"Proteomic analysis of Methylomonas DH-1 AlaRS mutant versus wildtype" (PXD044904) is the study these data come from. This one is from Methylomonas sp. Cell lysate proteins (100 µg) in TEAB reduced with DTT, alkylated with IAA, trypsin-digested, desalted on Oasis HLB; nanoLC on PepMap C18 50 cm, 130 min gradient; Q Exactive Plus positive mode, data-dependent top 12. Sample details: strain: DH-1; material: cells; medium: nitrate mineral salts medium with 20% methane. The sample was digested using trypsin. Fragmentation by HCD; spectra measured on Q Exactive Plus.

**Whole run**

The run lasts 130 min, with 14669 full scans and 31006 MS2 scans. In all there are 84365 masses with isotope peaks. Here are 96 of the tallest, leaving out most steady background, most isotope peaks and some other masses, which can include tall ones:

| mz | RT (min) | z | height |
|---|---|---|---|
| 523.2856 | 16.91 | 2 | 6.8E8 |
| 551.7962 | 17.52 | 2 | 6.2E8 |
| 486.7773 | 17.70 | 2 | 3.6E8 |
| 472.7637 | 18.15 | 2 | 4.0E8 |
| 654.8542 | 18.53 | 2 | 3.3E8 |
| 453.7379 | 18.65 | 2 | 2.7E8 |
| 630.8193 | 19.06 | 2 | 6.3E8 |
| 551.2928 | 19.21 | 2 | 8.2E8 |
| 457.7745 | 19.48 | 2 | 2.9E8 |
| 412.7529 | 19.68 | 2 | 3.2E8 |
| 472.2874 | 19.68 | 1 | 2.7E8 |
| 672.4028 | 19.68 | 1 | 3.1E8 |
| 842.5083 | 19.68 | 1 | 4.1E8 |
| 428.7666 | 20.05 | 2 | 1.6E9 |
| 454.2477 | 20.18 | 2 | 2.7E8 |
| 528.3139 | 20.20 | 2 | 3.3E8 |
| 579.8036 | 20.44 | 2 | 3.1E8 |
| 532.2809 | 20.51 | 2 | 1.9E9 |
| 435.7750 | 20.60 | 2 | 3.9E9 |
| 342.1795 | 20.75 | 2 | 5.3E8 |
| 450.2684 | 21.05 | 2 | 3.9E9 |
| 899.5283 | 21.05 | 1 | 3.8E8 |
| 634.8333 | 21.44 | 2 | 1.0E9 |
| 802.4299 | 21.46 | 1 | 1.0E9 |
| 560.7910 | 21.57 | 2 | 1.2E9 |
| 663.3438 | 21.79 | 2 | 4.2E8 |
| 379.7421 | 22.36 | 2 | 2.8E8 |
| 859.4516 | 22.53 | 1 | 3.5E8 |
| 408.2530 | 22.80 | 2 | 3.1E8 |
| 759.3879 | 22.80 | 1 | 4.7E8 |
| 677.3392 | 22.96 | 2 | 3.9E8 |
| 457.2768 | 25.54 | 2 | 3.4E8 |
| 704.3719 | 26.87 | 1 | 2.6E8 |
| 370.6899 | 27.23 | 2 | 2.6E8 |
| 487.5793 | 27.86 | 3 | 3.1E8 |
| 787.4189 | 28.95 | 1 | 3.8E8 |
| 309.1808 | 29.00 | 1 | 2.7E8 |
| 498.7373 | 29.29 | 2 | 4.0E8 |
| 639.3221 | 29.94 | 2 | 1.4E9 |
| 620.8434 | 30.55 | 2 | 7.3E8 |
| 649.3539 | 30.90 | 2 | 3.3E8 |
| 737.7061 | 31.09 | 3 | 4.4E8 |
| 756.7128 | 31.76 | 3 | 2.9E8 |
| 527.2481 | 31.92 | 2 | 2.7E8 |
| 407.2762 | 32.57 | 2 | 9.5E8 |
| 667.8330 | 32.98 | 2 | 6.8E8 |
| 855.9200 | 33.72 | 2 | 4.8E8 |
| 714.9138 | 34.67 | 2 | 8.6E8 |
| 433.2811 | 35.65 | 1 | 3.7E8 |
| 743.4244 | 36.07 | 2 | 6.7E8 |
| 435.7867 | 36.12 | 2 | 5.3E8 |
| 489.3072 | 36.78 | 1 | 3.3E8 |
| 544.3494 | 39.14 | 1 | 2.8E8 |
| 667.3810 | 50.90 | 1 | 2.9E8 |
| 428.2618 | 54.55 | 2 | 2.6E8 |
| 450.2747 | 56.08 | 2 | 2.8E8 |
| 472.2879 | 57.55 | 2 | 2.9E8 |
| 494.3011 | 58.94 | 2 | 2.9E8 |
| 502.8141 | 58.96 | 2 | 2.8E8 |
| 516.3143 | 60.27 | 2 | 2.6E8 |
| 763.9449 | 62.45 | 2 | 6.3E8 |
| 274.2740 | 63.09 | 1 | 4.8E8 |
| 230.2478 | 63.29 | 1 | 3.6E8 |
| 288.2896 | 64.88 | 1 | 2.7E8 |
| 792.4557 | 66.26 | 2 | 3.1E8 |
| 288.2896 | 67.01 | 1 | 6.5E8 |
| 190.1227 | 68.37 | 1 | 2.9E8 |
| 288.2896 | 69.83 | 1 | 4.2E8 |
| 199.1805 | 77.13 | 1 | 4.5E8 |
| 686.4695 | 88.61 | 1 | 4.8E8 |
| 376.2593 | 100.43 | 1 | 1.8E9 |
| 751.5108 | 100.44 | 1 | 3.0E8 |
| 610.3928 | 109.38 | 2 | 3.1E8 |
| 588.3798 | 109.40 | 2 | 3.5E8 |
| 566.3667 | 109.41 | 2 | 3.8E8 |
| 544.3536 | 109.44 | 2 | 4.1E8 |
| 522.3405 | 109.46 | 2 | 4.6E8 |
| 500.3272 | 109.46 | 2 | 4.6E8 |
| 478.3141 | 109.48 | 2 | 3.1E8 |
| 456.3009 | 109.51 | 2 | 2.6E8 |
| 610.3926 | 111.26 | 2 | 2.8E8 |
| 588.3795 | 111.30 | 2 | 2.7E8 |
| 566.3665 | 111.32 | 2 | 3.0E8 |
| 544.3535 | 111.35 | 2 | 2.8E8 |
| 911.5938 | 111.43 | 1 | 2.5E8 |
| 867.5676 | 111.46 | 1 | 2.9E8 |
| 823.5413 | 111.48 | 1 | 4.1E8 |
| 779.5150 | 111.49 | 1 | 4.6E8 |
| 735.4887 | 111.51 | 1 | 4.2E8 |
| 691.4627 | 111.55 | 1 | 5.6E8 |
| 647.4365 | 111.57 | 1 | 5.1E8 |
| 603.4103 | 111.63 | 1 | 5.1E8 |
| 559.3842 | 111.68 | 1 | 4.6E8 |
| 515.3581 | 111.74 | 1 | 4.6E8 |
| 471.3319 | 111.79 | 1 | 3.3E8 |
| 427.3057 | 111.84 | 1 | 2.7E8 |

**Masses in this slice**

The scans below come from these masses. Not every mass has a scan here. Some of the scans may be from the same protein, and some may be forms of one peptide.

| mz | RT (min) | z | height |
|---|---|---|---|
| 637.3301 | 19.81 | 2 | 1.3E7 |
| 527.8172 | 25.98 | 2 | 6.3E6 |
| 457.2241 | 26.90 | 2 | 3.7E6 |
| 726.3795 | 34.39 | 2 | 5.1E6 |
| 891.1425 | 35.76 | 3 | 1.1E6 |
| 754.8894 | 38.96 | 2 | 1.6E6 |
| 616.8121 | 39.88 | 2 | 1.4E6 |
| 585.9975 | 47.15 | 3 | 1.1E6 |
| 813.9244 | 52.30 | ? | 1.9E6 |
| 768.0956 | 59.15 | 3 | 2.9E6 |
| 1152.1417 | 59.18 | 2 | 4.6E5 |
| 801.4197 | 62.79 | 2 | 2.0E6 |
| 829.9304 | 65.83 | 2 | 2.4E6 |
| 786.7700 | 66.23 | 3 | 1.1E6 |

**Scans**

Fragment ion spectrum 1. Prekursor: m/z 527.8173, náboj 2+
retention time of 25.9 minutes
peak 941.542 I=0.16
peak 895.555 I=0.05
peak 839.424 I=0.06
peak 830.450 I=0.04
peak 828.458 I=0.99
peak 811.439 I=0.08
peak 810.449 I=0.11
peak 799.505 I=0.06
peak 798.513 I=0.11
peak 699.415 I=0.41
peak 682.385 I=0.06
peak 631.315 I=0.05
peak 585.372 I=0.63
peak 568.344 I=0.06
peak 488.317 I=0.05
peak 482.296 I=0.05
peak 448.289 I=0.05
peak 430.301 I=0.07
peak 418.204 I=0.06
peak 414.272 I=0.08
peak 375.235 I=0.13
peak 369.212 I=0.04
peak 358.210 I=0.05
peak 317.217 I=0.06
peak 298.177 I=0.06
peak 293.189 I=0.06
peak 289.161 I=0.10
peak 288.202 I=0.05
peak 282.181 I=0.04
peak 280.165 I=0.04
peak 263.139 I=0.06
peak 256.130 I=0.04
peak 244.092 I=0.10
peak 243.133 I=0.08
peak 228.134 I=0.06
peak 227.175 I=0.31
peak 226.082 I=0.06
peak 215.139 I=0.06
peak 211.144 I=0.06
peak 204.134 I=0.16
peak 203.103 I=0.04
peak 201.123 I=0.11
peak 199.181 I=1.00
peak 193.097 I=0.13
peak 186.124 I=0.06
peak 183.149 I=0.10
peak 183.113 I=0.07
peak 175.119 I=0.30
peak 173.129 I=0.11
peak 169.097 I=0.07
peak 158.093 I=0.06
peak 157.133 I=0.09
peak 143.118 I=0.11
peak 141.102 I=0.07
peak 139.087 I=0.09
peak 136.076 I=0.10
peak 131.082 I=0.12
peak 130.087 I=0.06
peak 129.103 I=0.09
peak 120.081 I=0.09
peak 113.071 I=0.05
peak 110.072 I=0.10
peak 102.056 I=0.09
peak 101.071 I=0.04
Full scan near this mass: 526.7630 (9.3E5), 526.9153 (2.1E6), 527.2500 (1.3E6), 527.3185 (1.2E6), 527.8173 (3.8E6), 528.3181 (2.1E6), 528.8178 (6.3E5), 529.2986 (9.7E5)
Identified fragments: 175.12 y1, 288.20 y2, 375.24 y3, 488.32 y4, 585.37 y5, 293.19 y5 2+, 699.42 y6, 828.46 y7, 941.54 y8, 227.18 b2, 158.09 y1-NH3, 358.21 y3-NH3, 568.34 y5-NH3, 682.39 y6-NH3, 810.45 y7-H2O, 199.18 a2, 173.13 internal IS-CO, 183.11 internal IS-H2O, 183.15 internal PI-CO, 201.12 internal IS, 211.14 internal PI, 215.14 internal IE-CO, 226.08 internal EN-H2O, 243.13 internal IE, 244.09 internal EN, 280.17 internal PIS-H2O, 298.18 internal PIS, 102.06 Imm-E
Top hit: IIENPISIR (99%)
Source protein: Uncharacterized protein (A1356_13700, A0A291IJA3, Methylomonas koyamae)

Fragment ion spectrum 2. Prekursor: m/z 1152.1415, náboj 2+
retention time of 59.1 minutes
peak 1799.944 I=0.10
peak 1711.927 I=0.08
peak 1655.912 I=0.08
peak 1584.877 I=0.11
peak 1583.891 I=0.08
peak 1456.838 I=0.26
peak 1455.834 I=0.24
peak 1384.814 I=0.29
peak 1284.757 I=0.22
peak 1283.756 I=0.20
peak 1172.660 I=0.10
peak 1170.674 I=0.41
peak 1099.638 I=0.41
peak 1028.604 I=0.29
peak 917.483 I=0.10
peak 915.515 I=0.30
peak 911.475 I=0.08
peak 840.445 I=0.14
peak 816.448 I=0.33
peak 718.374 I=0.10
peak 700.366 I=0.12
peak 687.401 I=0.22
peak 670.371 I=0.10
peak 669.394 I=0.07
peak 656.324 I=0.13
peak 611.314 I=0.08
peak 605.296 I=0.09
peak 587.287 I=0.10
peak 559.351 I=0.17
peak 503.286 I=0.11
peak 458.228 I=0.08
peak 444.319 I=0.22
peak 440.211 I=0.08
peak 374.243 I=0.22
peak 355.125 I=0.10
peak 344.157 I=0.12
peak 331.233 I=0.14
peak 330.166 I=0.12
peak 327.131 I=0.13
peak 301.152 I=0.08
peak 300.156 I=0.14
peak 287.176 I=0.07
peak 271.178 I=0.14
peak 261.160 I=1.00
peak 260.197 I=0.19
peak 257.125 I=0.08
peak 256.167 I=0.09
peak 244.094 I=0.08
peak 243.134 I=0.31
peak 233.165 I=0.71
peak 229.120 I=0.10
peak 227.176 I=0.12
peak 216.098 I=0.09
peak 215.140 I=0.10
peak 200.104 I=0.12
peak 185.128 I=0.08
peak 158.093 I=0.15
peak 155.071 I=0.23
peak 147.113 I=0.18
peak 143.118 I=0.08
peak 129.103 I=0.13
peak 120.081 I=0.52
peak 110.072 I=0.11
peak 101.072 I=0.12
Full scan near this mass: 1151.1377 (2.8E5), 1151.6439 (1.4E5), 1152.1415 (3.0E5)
Identified fragments: 147.11 y1, 260.20 y2, 331.23 y3, 444.32 y4, 559.35 y5, 687.40 y6, 816.45 y7, 915.52 y8, 1028.60 y9, 1099.64 y10, 1170.67 y11, 1283.76 y12, 1384.81 y13, 1455.83 y14, 1583.89 y15, 261.16 b2, 374.24 b3, 503.29 b4, 718.37 b7, 917.48 b9, 129.10 y1-H2O, 669.39 y6-H2O, 670.37 y6-NH3, 700.37 b7-H2O, 233.17 a2, 185.13 internal LA, 200.10 internal AQ, 215.14 internal TL, 216.10 internal SGA, 227.18 internal LL, 229.12 internal VE, 243.13 internal LE, 244.09 internal QD, 256.17 internal LAA, 257.13 internal GAQ, 300.16 internal DLA, 301.15 internal QAT, 330.17 internal LES, 344.16 internal SGAQ, 101.07 Imm-Q, 120.08 Imm-F, 1284.76 y12 isotope, 1456.84 y14 isotope
Top hit: FLLESGAQATLAALVEQDLALK isolated at M+2 (99%)
Source protein: Uncharacterized protein (A1356_13700, A0A291IJA3, Methylomonas koyamae)

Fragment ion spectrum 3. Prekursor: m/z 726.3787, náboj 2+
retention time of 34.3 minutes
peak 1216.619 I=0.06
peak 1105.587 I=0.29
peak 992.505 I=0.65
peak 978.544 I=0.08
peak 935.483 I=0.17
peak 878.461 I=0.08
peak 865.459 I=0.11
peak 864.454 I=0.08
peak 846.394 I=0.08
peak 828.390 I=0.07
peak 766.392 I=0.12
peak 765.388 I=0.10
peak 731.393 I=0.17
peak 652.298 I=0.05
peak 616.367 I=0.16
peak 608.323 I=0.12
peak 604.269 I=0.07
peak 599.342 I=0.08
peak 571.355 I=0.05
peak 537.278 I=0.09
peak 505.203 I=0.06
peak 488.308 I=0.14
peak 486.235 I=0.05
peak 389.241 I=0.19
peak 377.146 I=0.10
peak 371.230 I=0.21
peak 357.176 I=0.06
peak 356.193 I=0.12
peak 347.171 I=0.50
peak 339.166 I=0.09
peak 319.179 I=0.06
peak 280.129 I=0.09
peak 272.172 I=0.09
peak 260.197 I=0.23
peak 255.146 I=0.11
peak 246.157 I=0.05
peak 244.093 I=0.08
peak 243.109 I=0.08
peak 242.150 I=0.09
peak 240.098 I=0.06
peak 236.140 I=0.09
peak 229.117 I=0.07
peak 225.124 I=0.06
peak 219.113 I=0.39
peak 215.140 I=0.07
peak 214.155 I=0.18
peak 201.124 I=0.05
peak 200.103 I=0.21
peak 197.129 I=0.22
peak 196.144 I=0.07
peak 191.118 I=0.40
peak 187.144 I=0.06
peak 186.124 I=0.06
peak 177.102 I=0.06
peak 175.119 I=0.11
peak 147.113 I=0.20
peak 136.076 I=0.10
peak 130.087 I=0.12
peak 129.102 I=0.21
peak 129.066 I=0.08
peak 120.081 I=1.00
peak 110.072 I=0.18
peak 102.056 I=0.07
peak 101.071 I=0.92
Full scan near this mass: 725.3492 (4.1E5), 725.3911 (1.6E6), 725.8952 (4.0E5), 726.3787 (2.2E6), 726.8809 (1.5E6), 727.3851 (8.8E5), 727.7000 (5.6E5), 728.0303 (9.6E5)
Identified fragments: 147.11 y1, 260.20 y2, 389.24 y3, 488.31 y4, 616.37 y5, 731.39 y6, 878.46 y7, 935.48 y8, 992.51 y9, 1105.59 y10, 219.11 b2, 347.17 b3, 129.10 y1-H2O, 130.09 y1-NH3, 371.23 y3-H2O, 599.34 y5-NH3, 1216.62 y11-NH3, 608.32 y11-H2O 2+, 191.12 a2, 319.18 a3, 200.10 internal AQ, 201.12 internal VE-CO, 214.16 internal QL-CO, 229.12 internal VE, 242.15 internal QL, 244.09 internal DQ, 339.17 internal QVE-H2O, 356.19 internal QLGG, 357.18 internal QVE, 377.15 internal GGFD, 101.07 Imm-Q, 102.06 Imm-E, 120.08 Imm-F
Top hit: FAQLGGFDQVELK (99%)
Source protein: Uncharacterized protein (A1356_13700, A0A291IJA3, Methylomonas koyamae)

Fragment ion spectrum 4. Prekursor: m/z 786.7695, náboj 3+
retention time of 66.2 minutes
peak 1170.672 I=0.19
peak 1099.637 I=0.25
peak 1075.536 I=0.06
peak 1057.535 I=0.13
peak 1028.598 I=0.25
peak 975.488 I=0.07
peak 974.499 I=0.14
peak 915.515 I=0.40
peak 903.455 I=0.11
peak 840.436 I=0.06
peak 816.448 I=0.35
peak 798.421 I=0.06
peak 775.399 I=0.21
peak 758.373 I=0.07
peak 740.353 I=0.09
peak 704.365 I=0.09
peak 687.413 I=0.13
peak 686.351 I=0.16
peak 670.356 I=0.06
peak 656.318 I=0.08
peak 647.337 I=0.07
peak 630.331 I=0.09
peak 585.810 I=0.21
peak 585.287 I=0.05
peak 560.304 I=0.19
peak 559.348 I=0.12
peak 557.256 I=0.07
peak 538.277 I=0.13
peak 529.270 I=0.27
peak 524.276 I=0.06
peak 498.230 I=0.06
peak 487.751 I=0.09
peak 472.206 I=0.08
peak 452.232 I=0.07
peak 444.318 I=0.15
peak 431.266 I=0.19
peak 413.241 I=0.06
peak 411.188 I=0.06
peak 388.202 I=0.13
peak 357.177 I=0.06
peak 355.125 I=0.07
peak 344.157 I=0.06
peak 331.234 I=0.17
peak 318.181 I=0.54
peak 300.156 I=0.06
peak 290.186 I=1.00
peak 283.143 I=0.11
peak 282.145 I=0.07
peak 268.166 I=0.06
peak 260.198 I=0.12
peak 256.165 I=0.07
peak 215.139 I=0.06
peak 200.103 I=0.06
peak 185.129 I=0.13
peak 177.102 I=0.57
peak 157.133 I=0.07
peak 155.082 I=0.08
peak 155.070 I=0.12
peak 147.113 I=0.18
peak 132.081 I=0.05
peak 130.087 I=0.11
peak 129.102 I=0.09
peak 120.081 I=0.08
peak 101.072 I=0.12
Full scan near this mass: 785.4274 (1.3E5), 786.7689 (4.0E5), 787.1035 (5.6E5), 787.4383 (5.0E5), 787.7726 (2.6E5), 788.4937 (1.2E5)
Identified fragments: 147.11 y1, 260.20 y2, 331.23 y3, 444.32 y4, 559.35 y5, 816.45 y7, 915.52 y8, 1028.60 y9, 1099.64 y10, 1170.67 y11, 318.18 b2, 431.27 b3, 560.30 b4, 647.34 b5, 704.37 b6, 775.40 b7, 903.46 b8, 974.50 b9, 1075.54 b10, 129.10 y1-H2O, 130.09 y1-NH3, 686.35 b6-H2O, 1057.54 b10-H2O, 177.10 a1, 290.19 a2, 157.13 internal LA-CO, 185.13 internal LA, 200.10 internal AQ, 215.14 internal TL, 256.17 internal LAA, 300.16 internal DLA, 344.16 internal SGAQ, 357.18 internal VEQ, 413.24 internal ALVE, 472.21 internal VEQD, 101.07 Imm-Q, 120.08 Imm-F
Top hit: (+57.02)-FLLESGAQATLAALVEQDLALK (50%) / another sequence or form (50%)
Source protein: Uncharacterized protein (A1356_13700, A0A291IJA3, Methylomonas koyamae), if the peptide is right

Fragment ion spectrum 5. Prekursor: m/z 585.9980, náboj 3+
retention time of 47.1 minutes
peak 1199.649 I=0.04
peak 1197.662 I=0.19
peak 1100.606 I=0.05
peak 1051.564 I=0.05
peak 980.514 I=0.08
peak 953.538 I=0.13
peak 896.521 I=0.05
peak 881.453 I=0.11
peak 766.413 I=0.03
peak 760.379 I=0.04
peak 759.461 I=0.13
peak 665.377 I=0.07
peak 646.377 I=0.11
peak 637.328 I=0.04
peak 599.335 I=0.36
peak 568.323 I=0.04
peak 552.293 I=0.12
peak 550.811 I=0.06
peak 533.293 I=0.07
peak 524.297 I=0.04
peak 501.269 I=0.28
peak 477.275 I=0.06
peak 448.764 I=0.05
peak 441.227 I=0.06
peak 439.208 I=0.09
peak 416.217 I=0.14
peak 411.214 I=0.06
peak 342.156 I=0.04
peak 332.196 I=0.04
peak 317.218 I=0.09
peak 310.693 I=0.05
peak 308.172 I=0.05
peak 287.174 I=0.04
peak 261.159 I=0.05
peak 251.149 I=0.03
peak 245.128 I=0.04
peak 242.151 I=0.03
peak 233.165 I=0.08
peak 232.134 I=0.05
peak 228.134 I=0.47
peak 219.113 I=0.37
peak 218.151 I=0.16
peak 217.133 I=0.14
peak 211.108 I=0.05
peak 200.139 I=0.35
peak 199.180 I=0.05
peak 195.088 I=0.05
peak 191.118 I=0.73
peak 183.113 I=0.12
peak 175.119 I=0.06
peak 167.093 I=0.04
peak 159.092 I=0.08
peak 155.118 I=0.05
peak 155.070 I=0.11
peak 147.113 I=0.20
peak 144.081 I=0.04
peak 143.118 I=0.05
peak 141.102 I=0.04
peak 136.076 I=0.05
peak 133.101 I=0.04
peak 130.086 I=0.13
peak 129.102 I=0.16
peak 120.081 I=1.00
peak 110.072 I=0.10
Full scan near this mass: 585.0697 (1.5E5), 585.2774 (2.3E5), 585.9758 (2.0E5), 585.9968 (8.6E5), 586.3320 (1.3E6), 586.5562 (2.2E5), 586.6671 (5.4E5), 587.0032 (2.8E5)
Identified fragments: 147.11 y1, 218.15 y2, 317.22 y3, 533.29 y5, 646.38 y6, 759.46 y7, 896.52 y8, 448.76 y8 2+, 953.54 y9, 477.28 y9 2+, 1100.61 y10, 550.81 y10 2+, 1197.66 y11, 599.34 y11 2+, 219.11 b2, 332.20 b3, 129.10 y1-H2O, 130.09 y1-NH3, 200.14 y2-H2O, 191.12 a2, 167.09 internal GH-CO, 195.09 internal GH, 217.13 internal PF-CO, 228.13 internal IN, 233.17 internal FI-CO, 245.13 internal PF, 251.15 internal HL, 261.16 internal FI, 308.17 internal GHL, 342.16 internal FGH, 439.21 internal PFGH, 552.29 internal PFGHL, 665.38 internal PFGHLL, 110.07 Imm-H, 120.08 Imm-F
Top hit: AFINIPFGHLLTDVAK (99%)
Source protein: Uncharacterized protein (A1356_13700, A0A291IJA3, Methylomonas koyamae)

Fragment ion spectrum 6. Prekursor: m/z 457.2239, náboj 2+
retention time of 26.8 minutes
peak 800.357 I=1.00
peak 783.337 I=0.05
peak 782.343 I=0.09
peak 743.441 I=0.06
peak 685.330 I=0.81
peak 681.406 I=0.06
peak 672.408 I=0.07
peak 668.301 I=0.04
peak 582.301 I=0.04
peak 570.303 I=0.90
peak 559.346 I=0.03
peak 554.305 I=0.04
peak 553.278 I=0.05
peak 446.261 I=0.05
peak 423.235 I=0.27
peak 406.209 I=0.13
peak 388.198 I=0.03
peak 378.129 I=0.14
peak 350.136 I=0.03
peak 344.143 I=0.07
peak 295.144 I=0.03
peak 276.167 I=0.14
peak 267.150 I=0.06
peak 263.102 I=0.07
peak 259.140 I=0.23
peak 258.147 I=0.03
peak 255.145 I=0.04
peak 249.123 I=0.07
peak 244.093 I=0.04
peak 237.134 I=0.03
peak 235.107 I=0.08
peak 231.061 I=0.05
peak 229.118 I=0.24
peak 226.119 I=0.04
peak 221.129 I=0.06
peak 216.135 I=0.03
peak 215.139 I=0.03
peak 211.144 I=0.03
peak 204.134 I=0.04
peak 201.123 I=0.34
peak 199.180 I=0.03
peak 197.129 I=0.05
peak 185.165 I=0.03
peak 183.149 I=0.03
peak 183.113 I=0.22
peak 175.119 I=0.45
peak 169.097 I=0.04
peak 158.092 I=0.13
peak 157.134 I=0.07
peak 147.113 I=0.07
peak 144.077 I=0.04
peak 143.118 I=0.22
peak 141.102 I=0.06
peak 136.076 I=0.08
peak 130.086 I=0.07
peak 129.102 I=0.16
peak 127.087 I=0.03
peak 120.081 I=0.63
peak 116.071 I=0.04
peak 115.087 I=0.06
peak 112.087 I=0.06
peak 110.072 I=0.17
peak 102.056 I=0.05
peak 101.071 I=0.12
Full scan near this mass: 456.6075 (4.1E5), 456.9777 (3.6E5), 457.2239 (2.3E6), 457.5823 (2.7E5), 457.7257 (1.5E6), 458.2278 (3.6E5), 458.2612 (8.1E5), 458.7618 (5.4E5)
Identified fragments: 175.12 y1, 276.17 y2, 423.24 y3, 570.30 y4, 685.33 y5, 800.36 y6, 229.12 b2, 344.14 b3, 158.09 y1-NH3, 259.14 y2-NH3, 406.21 y3-NH3, 553.28 y4-NH3, 668.30 y5-NH3, 782.34 y6-H2O, 783.34 y6-NH3, 201.12 a2, 221.13 internal FT-CO, 231.06 internal DD, 235.11 internal DF-CO, 249.12 internal FT, 263.10 internal DF, 267.15 internal FF-CO, 295.14 internal FF, 378.13 internal DDF, 112.09 Imm-R-NH3, 120.08 Imm-F
Top hit: IDDFFTR (99%)
Source protein: Uncharacterized protein (A1356_13700, A0A291IJA3, Methylomonas koyamae)

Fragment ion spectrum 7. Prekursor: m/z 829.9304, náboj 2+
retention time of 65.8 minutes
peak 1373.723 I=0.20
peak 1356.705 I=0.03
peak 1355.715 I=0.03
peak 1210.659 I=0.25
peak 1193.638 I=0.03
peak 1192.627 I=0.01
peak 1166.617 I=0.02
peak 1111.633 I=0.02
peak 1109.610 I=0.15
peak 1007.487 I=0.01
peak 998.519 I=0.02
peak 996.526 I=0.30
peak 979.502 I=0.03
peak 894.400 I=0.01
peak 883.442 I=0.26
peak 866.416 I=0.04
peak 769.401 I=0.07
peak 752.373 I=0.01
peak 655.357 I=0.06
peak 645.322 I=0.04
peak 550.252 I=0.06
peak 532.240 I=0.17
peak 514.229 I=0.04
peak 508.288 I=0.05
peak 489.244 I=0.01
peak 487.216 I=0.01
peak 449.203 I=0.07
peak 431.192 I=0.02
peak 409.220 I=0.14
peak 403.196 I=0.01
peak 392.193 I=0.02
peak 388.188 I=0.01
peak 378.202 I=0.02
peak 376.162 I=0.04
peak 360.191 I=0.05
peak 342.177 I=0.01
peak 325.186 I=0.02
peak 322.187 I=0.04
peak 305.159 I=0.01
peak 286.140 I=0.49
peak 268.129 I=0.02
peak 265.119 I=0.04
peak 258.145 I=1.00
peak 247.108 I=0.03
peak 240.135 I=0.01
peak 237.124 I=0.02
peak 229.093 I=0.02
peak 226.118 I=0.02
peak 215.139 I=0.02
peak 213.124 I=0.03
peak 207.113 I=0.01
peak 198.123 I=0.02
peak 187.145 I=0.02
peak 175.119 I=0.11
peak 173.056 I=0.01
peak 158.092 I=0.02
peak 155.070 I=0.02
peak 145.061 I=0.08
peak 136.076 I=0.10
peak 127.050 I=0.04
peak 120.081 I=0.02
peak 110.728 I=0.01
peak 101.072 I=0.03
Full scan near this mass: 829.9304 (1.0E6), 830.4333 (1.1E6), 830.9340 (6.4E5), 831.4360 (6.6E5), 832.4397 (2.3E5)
Identified fragments: 175.12 y1, 322.19 y2, 409.22 y3, 508.29 y4, 655.36 y5, 769.40 y6, 883.44 y7, 996.53 y8, 1109.61 y9, 1210.66 y10, 1373.72 y11, 173.06 b1, 286.14 b2, 449.20 b3, 550.25 b4, 158.09 y1-NH3, 305.16 y2-NH3, 392.19 y3-NH3, 752.37 y6-NH3, 866.42 y7-NH3, 979.50 y8-NH3, 1193.64 y10-NH3, 1355.72 y11-H2O, 1356.71 y11-NH3, 268.13 b2-H2O, 431.19 b3-H2O, 532.24 b4-H2O, 645.32 b5-H2O, 145.06 a1, 258.15 a2, 187.15 internal TL-CO, 215.14 internal TL, 229.09 internal NN, 237.12 internal YT-CO, 247.11 internal YT-H2O, 265.12 internal YT, 342.18 internal LNN, 360.19 internal LYT-H2O, 376.16 internal NNF, 378.20 internal LYT, 489.24 internal LNNF, 120.08 Imm-F, 136.08 Imm-Y
Top hit: (+57.02)-DLYTLLNNFVSFR (80%) / D(+57.02)LYTLLNNFVSFR (10%)
The fragments leave the site open.
Source protein: Uncharacterized protein (A1356_13700, A0A291IJA3, Methylomonas koyamae)

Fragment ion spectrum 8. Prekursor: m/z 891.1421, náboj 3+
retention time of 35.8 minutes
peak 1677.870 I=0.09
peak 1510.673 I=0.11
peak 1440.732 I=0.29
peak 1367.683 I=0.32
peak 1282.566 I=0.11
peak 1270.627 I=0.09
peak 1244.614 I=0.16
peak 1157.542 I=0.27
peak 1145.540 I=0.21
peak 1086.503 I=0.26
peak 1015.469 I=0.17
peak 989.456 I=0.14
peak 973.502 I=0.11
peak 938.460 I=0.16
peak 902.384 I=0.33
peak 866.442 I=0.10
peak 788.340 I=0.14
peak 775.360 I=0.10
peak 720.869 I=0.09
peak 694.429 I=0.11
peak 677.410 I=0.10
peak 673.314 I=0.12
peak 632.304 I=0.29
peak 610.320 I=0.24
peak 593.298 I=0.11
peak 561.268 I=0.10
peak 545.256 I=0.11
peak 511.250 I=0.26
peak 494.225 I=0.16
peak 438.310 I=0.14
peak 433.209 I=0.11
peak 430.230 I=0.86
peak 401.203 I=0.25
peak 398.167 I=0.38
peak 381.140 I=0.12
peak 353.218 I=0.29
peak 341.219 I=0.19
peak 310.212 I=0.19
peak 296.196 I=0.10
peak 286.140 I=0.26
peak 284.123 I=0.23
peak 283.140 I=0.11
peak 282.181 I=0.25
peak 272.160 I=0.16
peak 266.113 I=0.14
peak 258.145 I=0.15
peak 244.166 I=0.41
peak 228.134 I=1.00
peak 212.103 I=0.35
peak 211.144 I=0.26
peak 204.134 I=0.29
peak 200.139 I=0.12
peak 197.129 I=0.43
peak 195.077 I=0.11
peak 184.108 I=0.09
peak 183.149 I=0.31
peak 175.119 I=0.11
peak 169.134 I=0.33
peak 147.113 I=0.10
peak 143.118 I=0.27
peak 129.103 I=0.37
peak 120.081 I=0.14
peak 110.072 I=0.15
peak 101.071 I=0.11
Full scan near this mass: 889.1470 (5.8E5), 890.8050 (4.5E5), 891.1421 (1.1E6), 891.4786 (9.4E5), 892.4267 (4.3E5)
Identified fragments: 147.11 y1, 204.13 y2, 430.23 y4, 545.26 y5, 673.31 y6, 788.34 y7, 902.38 y8, 1015.47 y9, 1086.50 y10, 1157.54 y11, 1270.63 y12, 1367.68 y13, 212.10 b2, 283.14 b3, 398.17 b4, 511.25 b5, 610.32 b6, 866.44 b8, 129.10 y1-H2O, 195.08 b2-NH3, 266.11 b3-NH3, 381.14 b4-NH3, 494.23 b5-NH3, 593.30 b6-NH3, 184.11 a2, 282.18 internal PLA, 284.12 internal PAD, 310.21 internal PVL, 341.22 internal LVQ, 353.22 internal PLAA, 438.31 internal KPVL, 101.07 Imm-Q
Top hit: NPADLVQQKPVLPLAAINDQDPEGK isolated at M+1 (99%)
Source protein: Uncharacterized protein (A1356_13700, A0A291IJA3, Methylomonas koyamae)

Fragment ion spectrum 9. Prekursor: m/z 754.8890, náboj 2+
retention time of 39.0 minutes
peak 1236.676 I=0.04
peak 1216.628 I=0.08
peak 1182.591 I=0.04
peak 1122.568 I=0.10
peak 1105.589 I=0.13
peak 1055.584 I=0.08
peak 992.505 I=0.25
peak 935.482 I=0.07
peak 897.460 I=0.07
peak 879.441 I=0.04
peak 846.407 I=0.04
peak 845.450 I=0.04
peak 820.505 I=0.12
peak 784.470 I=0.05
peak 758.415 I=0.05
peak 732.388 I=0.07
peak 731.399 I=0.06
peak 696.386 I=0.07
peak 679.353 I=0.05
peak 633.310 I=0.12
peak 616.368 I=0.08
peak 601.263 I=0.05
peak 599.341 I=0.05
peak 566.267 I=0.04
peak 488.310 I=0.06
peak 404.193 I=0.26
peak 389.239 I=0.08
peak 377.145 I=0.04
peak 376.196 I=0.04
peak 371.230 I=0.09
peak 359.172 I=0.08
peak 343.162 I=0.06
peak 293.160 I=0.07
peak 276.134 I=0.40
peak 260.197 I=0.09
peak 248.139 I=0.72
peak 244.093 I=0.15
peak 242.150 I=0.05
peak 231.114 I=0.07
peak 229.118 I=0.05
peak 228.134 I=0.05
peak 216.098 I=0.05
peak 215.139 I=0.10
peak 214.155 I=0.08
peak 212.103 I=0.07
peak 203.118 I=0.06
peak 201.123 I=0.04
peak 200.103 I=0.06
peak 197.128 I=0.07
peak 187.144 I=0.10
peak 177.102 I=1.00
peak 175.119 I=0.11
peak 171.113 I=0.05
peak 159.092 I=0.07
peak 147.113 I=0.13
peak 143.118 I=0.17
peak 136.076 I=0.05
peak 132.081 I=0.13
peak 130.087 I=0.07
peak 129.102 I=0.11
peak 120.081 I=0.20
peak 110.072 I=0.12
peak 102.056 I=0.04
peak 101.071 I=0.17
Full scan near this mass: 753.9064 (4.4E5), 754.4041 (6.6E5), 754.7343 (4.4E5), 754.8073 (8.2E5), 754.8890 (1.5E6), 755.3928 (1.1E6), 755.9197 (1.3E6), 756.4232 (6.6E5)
Relative to scan 3, the neutral mass is about 57.02 Da heavier. Shared peaks include scan 3's y2, y3, y4, y5, y6, y8, y9 and y10. Moved by the same mass: that scan's b2 to 276.13, b3 to 404.19.
Identified fragments: 147.11 y1, 260.20 y2, 389.24 y3, 488.31 y4, 616.37 y5, 731.40 y6, 935.48 y8, 992.51 y9, 1105.59 y10, 276.13 b2, 404.19 b3, 129.10 y1-H2O, 130.09 y1-NH3, 371.23 y3-H2O, 599.34 y5-NH3, 1216.63 y11-NH3, 177.10 a1, 248.14 a2, 376.20 a3, 143.12 internal LG-CO, 171.11 internal LG, 200.10 internal AQ, 201.12 internal VE-CO, 214.16 internal QL-CO, 216.10 internal DQ-CO, 228.13 internal QV, 229.12 internal VE, 242.15 internal QL, 244.09 internal DQ, 343.16 internal DQV, 377.15 internal GGFD, 101.07 Imm-Q, 102.06 Imm-E, 120.08 Imm-F
Top hit: (+57.02)-FAQLGGFDQVELK (70%) / another sequence or form (30%)
Source protein: Uncharacterized protein (A1356_13700, A0A291IJA3, Methylomonas koyamae), if the peptide is right

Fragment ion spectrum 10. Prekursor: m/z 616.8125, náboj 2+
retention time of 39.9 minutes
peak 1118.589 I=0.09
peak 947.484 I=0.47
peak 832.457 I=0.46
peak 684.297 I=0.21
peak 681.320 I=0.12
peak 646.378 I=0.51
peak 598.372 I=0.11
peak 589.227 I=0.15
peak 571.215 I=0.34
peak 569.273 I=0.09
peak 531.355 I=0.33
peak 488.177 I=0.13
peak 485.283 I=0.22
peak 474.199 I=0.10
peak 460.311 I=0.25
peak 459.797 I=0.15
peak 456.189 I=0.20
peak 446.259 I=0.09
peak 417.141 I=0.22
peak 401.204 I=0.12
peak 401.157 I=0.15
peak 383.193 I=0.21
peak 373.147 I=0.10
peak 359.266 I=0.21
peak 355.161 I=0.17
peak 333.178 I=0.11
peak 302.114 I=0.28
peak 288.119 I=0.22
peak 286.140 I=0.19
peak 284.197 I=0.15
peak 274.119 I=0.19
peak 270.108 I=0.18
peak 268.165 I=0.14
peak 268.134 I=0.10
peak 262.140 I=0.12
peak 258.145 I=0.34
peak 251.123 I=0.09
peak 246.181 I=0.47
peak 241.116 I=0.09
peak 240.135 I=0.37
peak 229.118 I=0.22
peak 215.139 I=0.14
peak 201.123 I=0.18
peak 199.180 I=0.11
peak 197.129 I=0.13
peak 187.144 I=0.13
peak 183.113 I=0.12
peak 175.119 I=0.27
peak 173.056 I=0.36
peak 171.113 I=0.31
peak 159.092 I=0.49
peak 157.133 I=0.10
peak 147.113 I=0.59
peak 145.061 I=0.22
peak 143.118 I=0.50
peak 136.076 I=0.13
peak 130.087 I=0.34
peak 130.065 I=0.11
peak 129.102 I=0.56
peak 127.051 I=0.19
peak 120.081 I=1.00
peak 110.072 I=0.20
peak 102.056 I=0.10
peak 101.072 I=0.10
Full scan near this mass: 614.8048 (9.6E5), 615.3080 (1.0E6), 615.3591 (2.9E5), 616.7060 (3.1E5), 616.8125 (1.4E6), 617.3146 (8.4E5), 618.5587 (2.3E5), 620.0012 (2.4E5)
Identified fragments: 147.11 y1, 246.18 y2, 359.27 y3, 460.31 y4, 531.36 y5, 646.38 y6, 832.46 y7, 947.48 y8, 173.06 b2, 286.14 b3, 129.10 y1-H2O, 130.09 y1-NH3, 145.06 a2, 258.15 a3, 270.11 internal DAT-H2O, 288.12 internal DAT, 401.20 internal DATI, 417.14 internal DWD, 474.20 internal WDAT, 488.18 internal DWDA, 159.09 Imm-W
Top hit: DGLDWDATIVK (99%)
Source protein: Uncharacterized protein (A1356_13700, A0A291IJA3, Methylomonas koyamae)

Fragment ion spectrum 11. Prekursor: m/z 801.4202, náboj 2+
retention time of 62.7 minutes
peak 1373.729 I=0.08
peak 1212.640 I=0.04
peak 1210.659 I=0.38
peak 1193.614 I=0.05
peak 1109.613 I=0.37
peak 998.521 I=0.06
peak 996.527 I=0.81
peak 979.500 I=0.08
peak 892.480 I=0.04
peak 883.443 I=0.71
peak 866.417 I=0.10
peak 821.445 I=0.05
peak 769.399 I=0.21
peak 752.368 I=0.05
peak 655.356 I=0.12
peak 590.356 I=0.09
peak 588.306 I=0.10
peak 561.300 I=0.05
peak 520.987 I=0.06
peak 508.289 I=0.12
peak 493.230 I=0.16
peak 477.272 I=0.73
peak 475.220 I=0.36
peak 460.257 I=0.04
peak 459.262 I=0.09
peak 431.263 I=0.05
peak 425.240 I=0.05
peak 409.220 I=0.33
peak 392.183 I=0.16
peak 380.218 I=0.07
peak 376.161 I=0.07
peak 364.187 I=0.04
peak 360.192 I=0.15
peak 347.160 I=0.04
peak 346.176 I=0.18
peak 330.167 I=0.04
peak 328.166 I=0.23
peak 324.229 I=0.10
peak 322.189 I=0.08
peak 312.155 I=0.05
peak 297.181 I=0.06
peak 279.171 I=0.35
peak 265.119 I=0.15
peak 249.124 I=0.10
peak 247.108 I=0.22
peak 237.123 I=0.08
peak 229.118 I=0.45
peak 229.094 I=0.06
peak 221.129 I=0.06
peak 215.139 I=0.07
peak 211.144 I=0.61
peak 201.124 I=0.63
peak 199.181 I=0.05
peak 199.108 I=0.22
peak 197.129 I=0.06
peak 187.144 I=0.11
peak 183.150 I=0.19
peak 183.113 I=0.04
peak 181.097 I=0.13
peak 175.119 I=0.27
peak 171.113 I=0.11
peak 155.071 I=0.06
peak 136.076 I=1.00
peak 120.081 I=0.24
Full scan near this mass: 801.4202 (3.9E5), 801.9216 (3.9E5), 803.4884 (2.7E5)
Identified fragments: 175.12 y1, 322.19 y2, 409.22 y3, 508.29 y4, 655.36 y5, 769.40 y6, 883.44 y7, 996.53 y8, 1109.61 y9, 1210.66 y10, 1373.73 y11, 229.12 b2, 392.18 b3, 493.23 b4, 1193.61 b10, 752.37 y6-NH3, 866.42 y7-NH3, 979.50 y8-NH3, 475.22 b4-H2O, 588.31 b5-H2O, 201.12 a2, 364.19 a3, 187.14 internal TL-CO, 197.13 internal TL-H2O, 215.14 internal TL, 229.09 internal NN, 237.12 internal YT-CO, 247.11 internal YT-H2O, 265.12 internal YT, 376.16 internal NNF, 120.08 Imm-F, 136.08 Imm-Y
Top hit: DLYTLLNNFVSFR (99%)
Source protein: Uncharacterized protein (A1356_13700, A0A291IJA3, Methylomonas koyamae)

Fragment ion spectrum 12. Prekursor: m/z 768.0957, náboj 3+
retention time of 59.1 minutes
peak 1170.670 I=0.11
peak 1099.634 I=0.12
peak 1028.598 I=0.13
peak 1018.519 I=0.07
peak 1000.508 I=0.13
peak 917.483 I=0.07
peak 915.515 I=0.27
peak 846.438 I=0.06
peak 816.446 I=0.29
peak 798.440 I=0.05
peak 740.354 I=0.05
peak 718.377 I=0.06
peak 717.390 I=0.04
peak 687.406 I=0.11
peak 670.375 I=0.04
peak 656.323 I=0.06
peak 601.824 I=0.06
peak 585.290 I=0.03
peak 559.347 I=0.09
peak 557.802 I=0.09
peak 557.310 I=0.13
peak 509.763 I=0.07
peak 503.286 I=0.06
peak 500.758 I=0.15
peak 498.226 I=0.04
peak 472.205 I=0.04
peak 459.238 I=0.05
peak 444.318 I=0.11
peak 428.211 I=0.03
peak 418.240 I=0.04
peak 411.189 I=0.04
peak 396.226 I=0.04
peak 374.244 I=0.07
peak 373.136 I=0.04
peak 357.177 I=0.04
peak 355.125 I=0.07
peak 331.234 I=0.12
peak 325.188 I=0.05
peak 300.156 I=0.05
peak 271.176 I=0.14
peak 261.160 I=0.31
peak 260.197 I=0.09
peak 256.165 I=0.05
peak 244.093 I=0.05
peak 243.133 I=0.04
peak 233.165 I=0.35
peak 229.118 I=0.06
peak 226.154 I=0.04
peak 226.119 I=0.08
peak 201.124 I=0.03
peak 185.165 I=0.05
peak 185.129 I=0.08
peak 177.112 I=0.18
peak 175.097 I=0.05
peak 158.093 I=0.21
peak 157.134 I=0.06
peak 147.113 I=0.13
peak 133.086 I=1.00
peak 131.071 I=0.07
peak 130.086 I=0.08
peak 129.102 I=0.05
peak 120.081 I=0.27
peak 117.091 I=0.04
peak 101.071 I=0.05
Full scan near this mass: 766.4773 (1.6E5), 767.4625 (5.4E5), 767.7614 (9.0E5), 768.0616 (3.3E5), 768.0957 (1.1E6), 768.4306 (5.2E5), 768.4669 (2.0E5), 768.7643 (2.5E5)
Identified fragments: 147.11 y1, 260.20 y2, 331.23 y3, 444.32 y4, 559.35 y5, 687.41 y6, 816.45 y7, 915.52 y8, 1028.60 y9, 1099.63 y10, 1170.67 y11, 261.16 b2, 374.24 b3, 503.29 b4, 718.38 b7, 846.44 b8, 1018.52 b10, 129.10 y1-H2O, 130.09 y1-NH3, 670.38 y6-NH3, 798.44 y7-H2O, 1000.51 b10-H2O, 233.17 a2, 157.13 internal LA-CO, 185.13 internal LA, 201.12 internal VE-CO, 229.12 internal VE, 243.13 internal LE, 244.09 internal QD, 256.17 internal LAA, 300.16 internal DLA, 355.13 internal EQD-H2O, 357.18 internal VEQ, 373.14 internal EQD, 428.21 internal QDLA, 472.21 internal VEQD, 101.07 Imm-Q, 120.08 Imm-F
Top hit: FLLESGAQATLAALVEQDLALK isolated at M+1 (99%)
Source protein: Uncharacterized protein (A1356_13700, A0A291IJA3, Methylomonas koyamae)

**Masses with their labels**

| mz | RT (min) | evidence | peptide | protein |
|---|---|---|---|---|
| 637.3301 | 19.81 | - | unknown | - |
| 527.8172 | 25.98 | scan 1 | IIENPISIR | Uncharacterized protein (A0A291IJA3) |
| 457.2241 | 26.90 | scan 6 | IDDFFTR | Uncharacterized protein (A0A291IJA3) |
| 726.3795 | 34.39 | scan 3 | FAQLGGFDQVELK | Uncharacterized protein (A0A291IJA3) |
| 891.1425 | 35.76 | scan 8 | NPADLVQQKPVLPLAAINDQDPEGK isolated at M+1 | Uncharacterized protein (A0A291IJA3) |
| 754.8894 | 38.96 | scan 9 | (+57.02)-FAQLGGFDQVELK (uncertain) | Uncharacterized protein (A0A291IJA3), if the peptide is right |
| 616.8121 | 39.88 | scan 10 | DGLDWDATIVK | Uncharacterized protein (A0A291IJA3) |
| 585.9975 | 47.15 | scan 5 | AFINIPFGHLLTDVAK | Uncharacterized protein (A0A291IJA3) |
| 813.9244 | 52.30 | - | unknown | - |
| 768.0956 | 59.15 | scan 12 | FLLESGAQATLAALVEQDLALK isolated at M+1 | Uncharacterized protein (A0A291IJA3) |
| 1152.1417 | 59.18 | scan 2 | FLLESGAQATLAALVEQDLALK isolated at M+2 | Uncharacterized protein (A0A291IJA3) |
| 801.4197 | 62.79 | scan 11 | DLYTLLNNFVSFR | Uncharacterized protein (A0A291IJA3) |
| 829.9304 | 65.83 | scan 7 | (+57.02)-DLYTLLNNFVSFR (site uncertain) | Uncharacterized protein (A0A291IJA3) |
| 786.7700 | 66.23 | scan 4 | (+57.02)-FLLESGAQATLAALVEQDLALK (uncertain) | Uncharacterized protein (A0A291IJA3), if the peptide is right |

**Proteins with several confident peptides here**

- Scans 1, 2, 3, 5, 6, 7, 8, 10, 11 and 12: 8 peptides of Uncharacterized protein (A1356_13700, A0A291IJA3, Methylomonas koyamae). These scans cover residues 15-27, 89-113, 240-246, 365-386, 404-416, 502-521 and 656-671 of its 750 residues. Scans 4 and 9 may belong here too.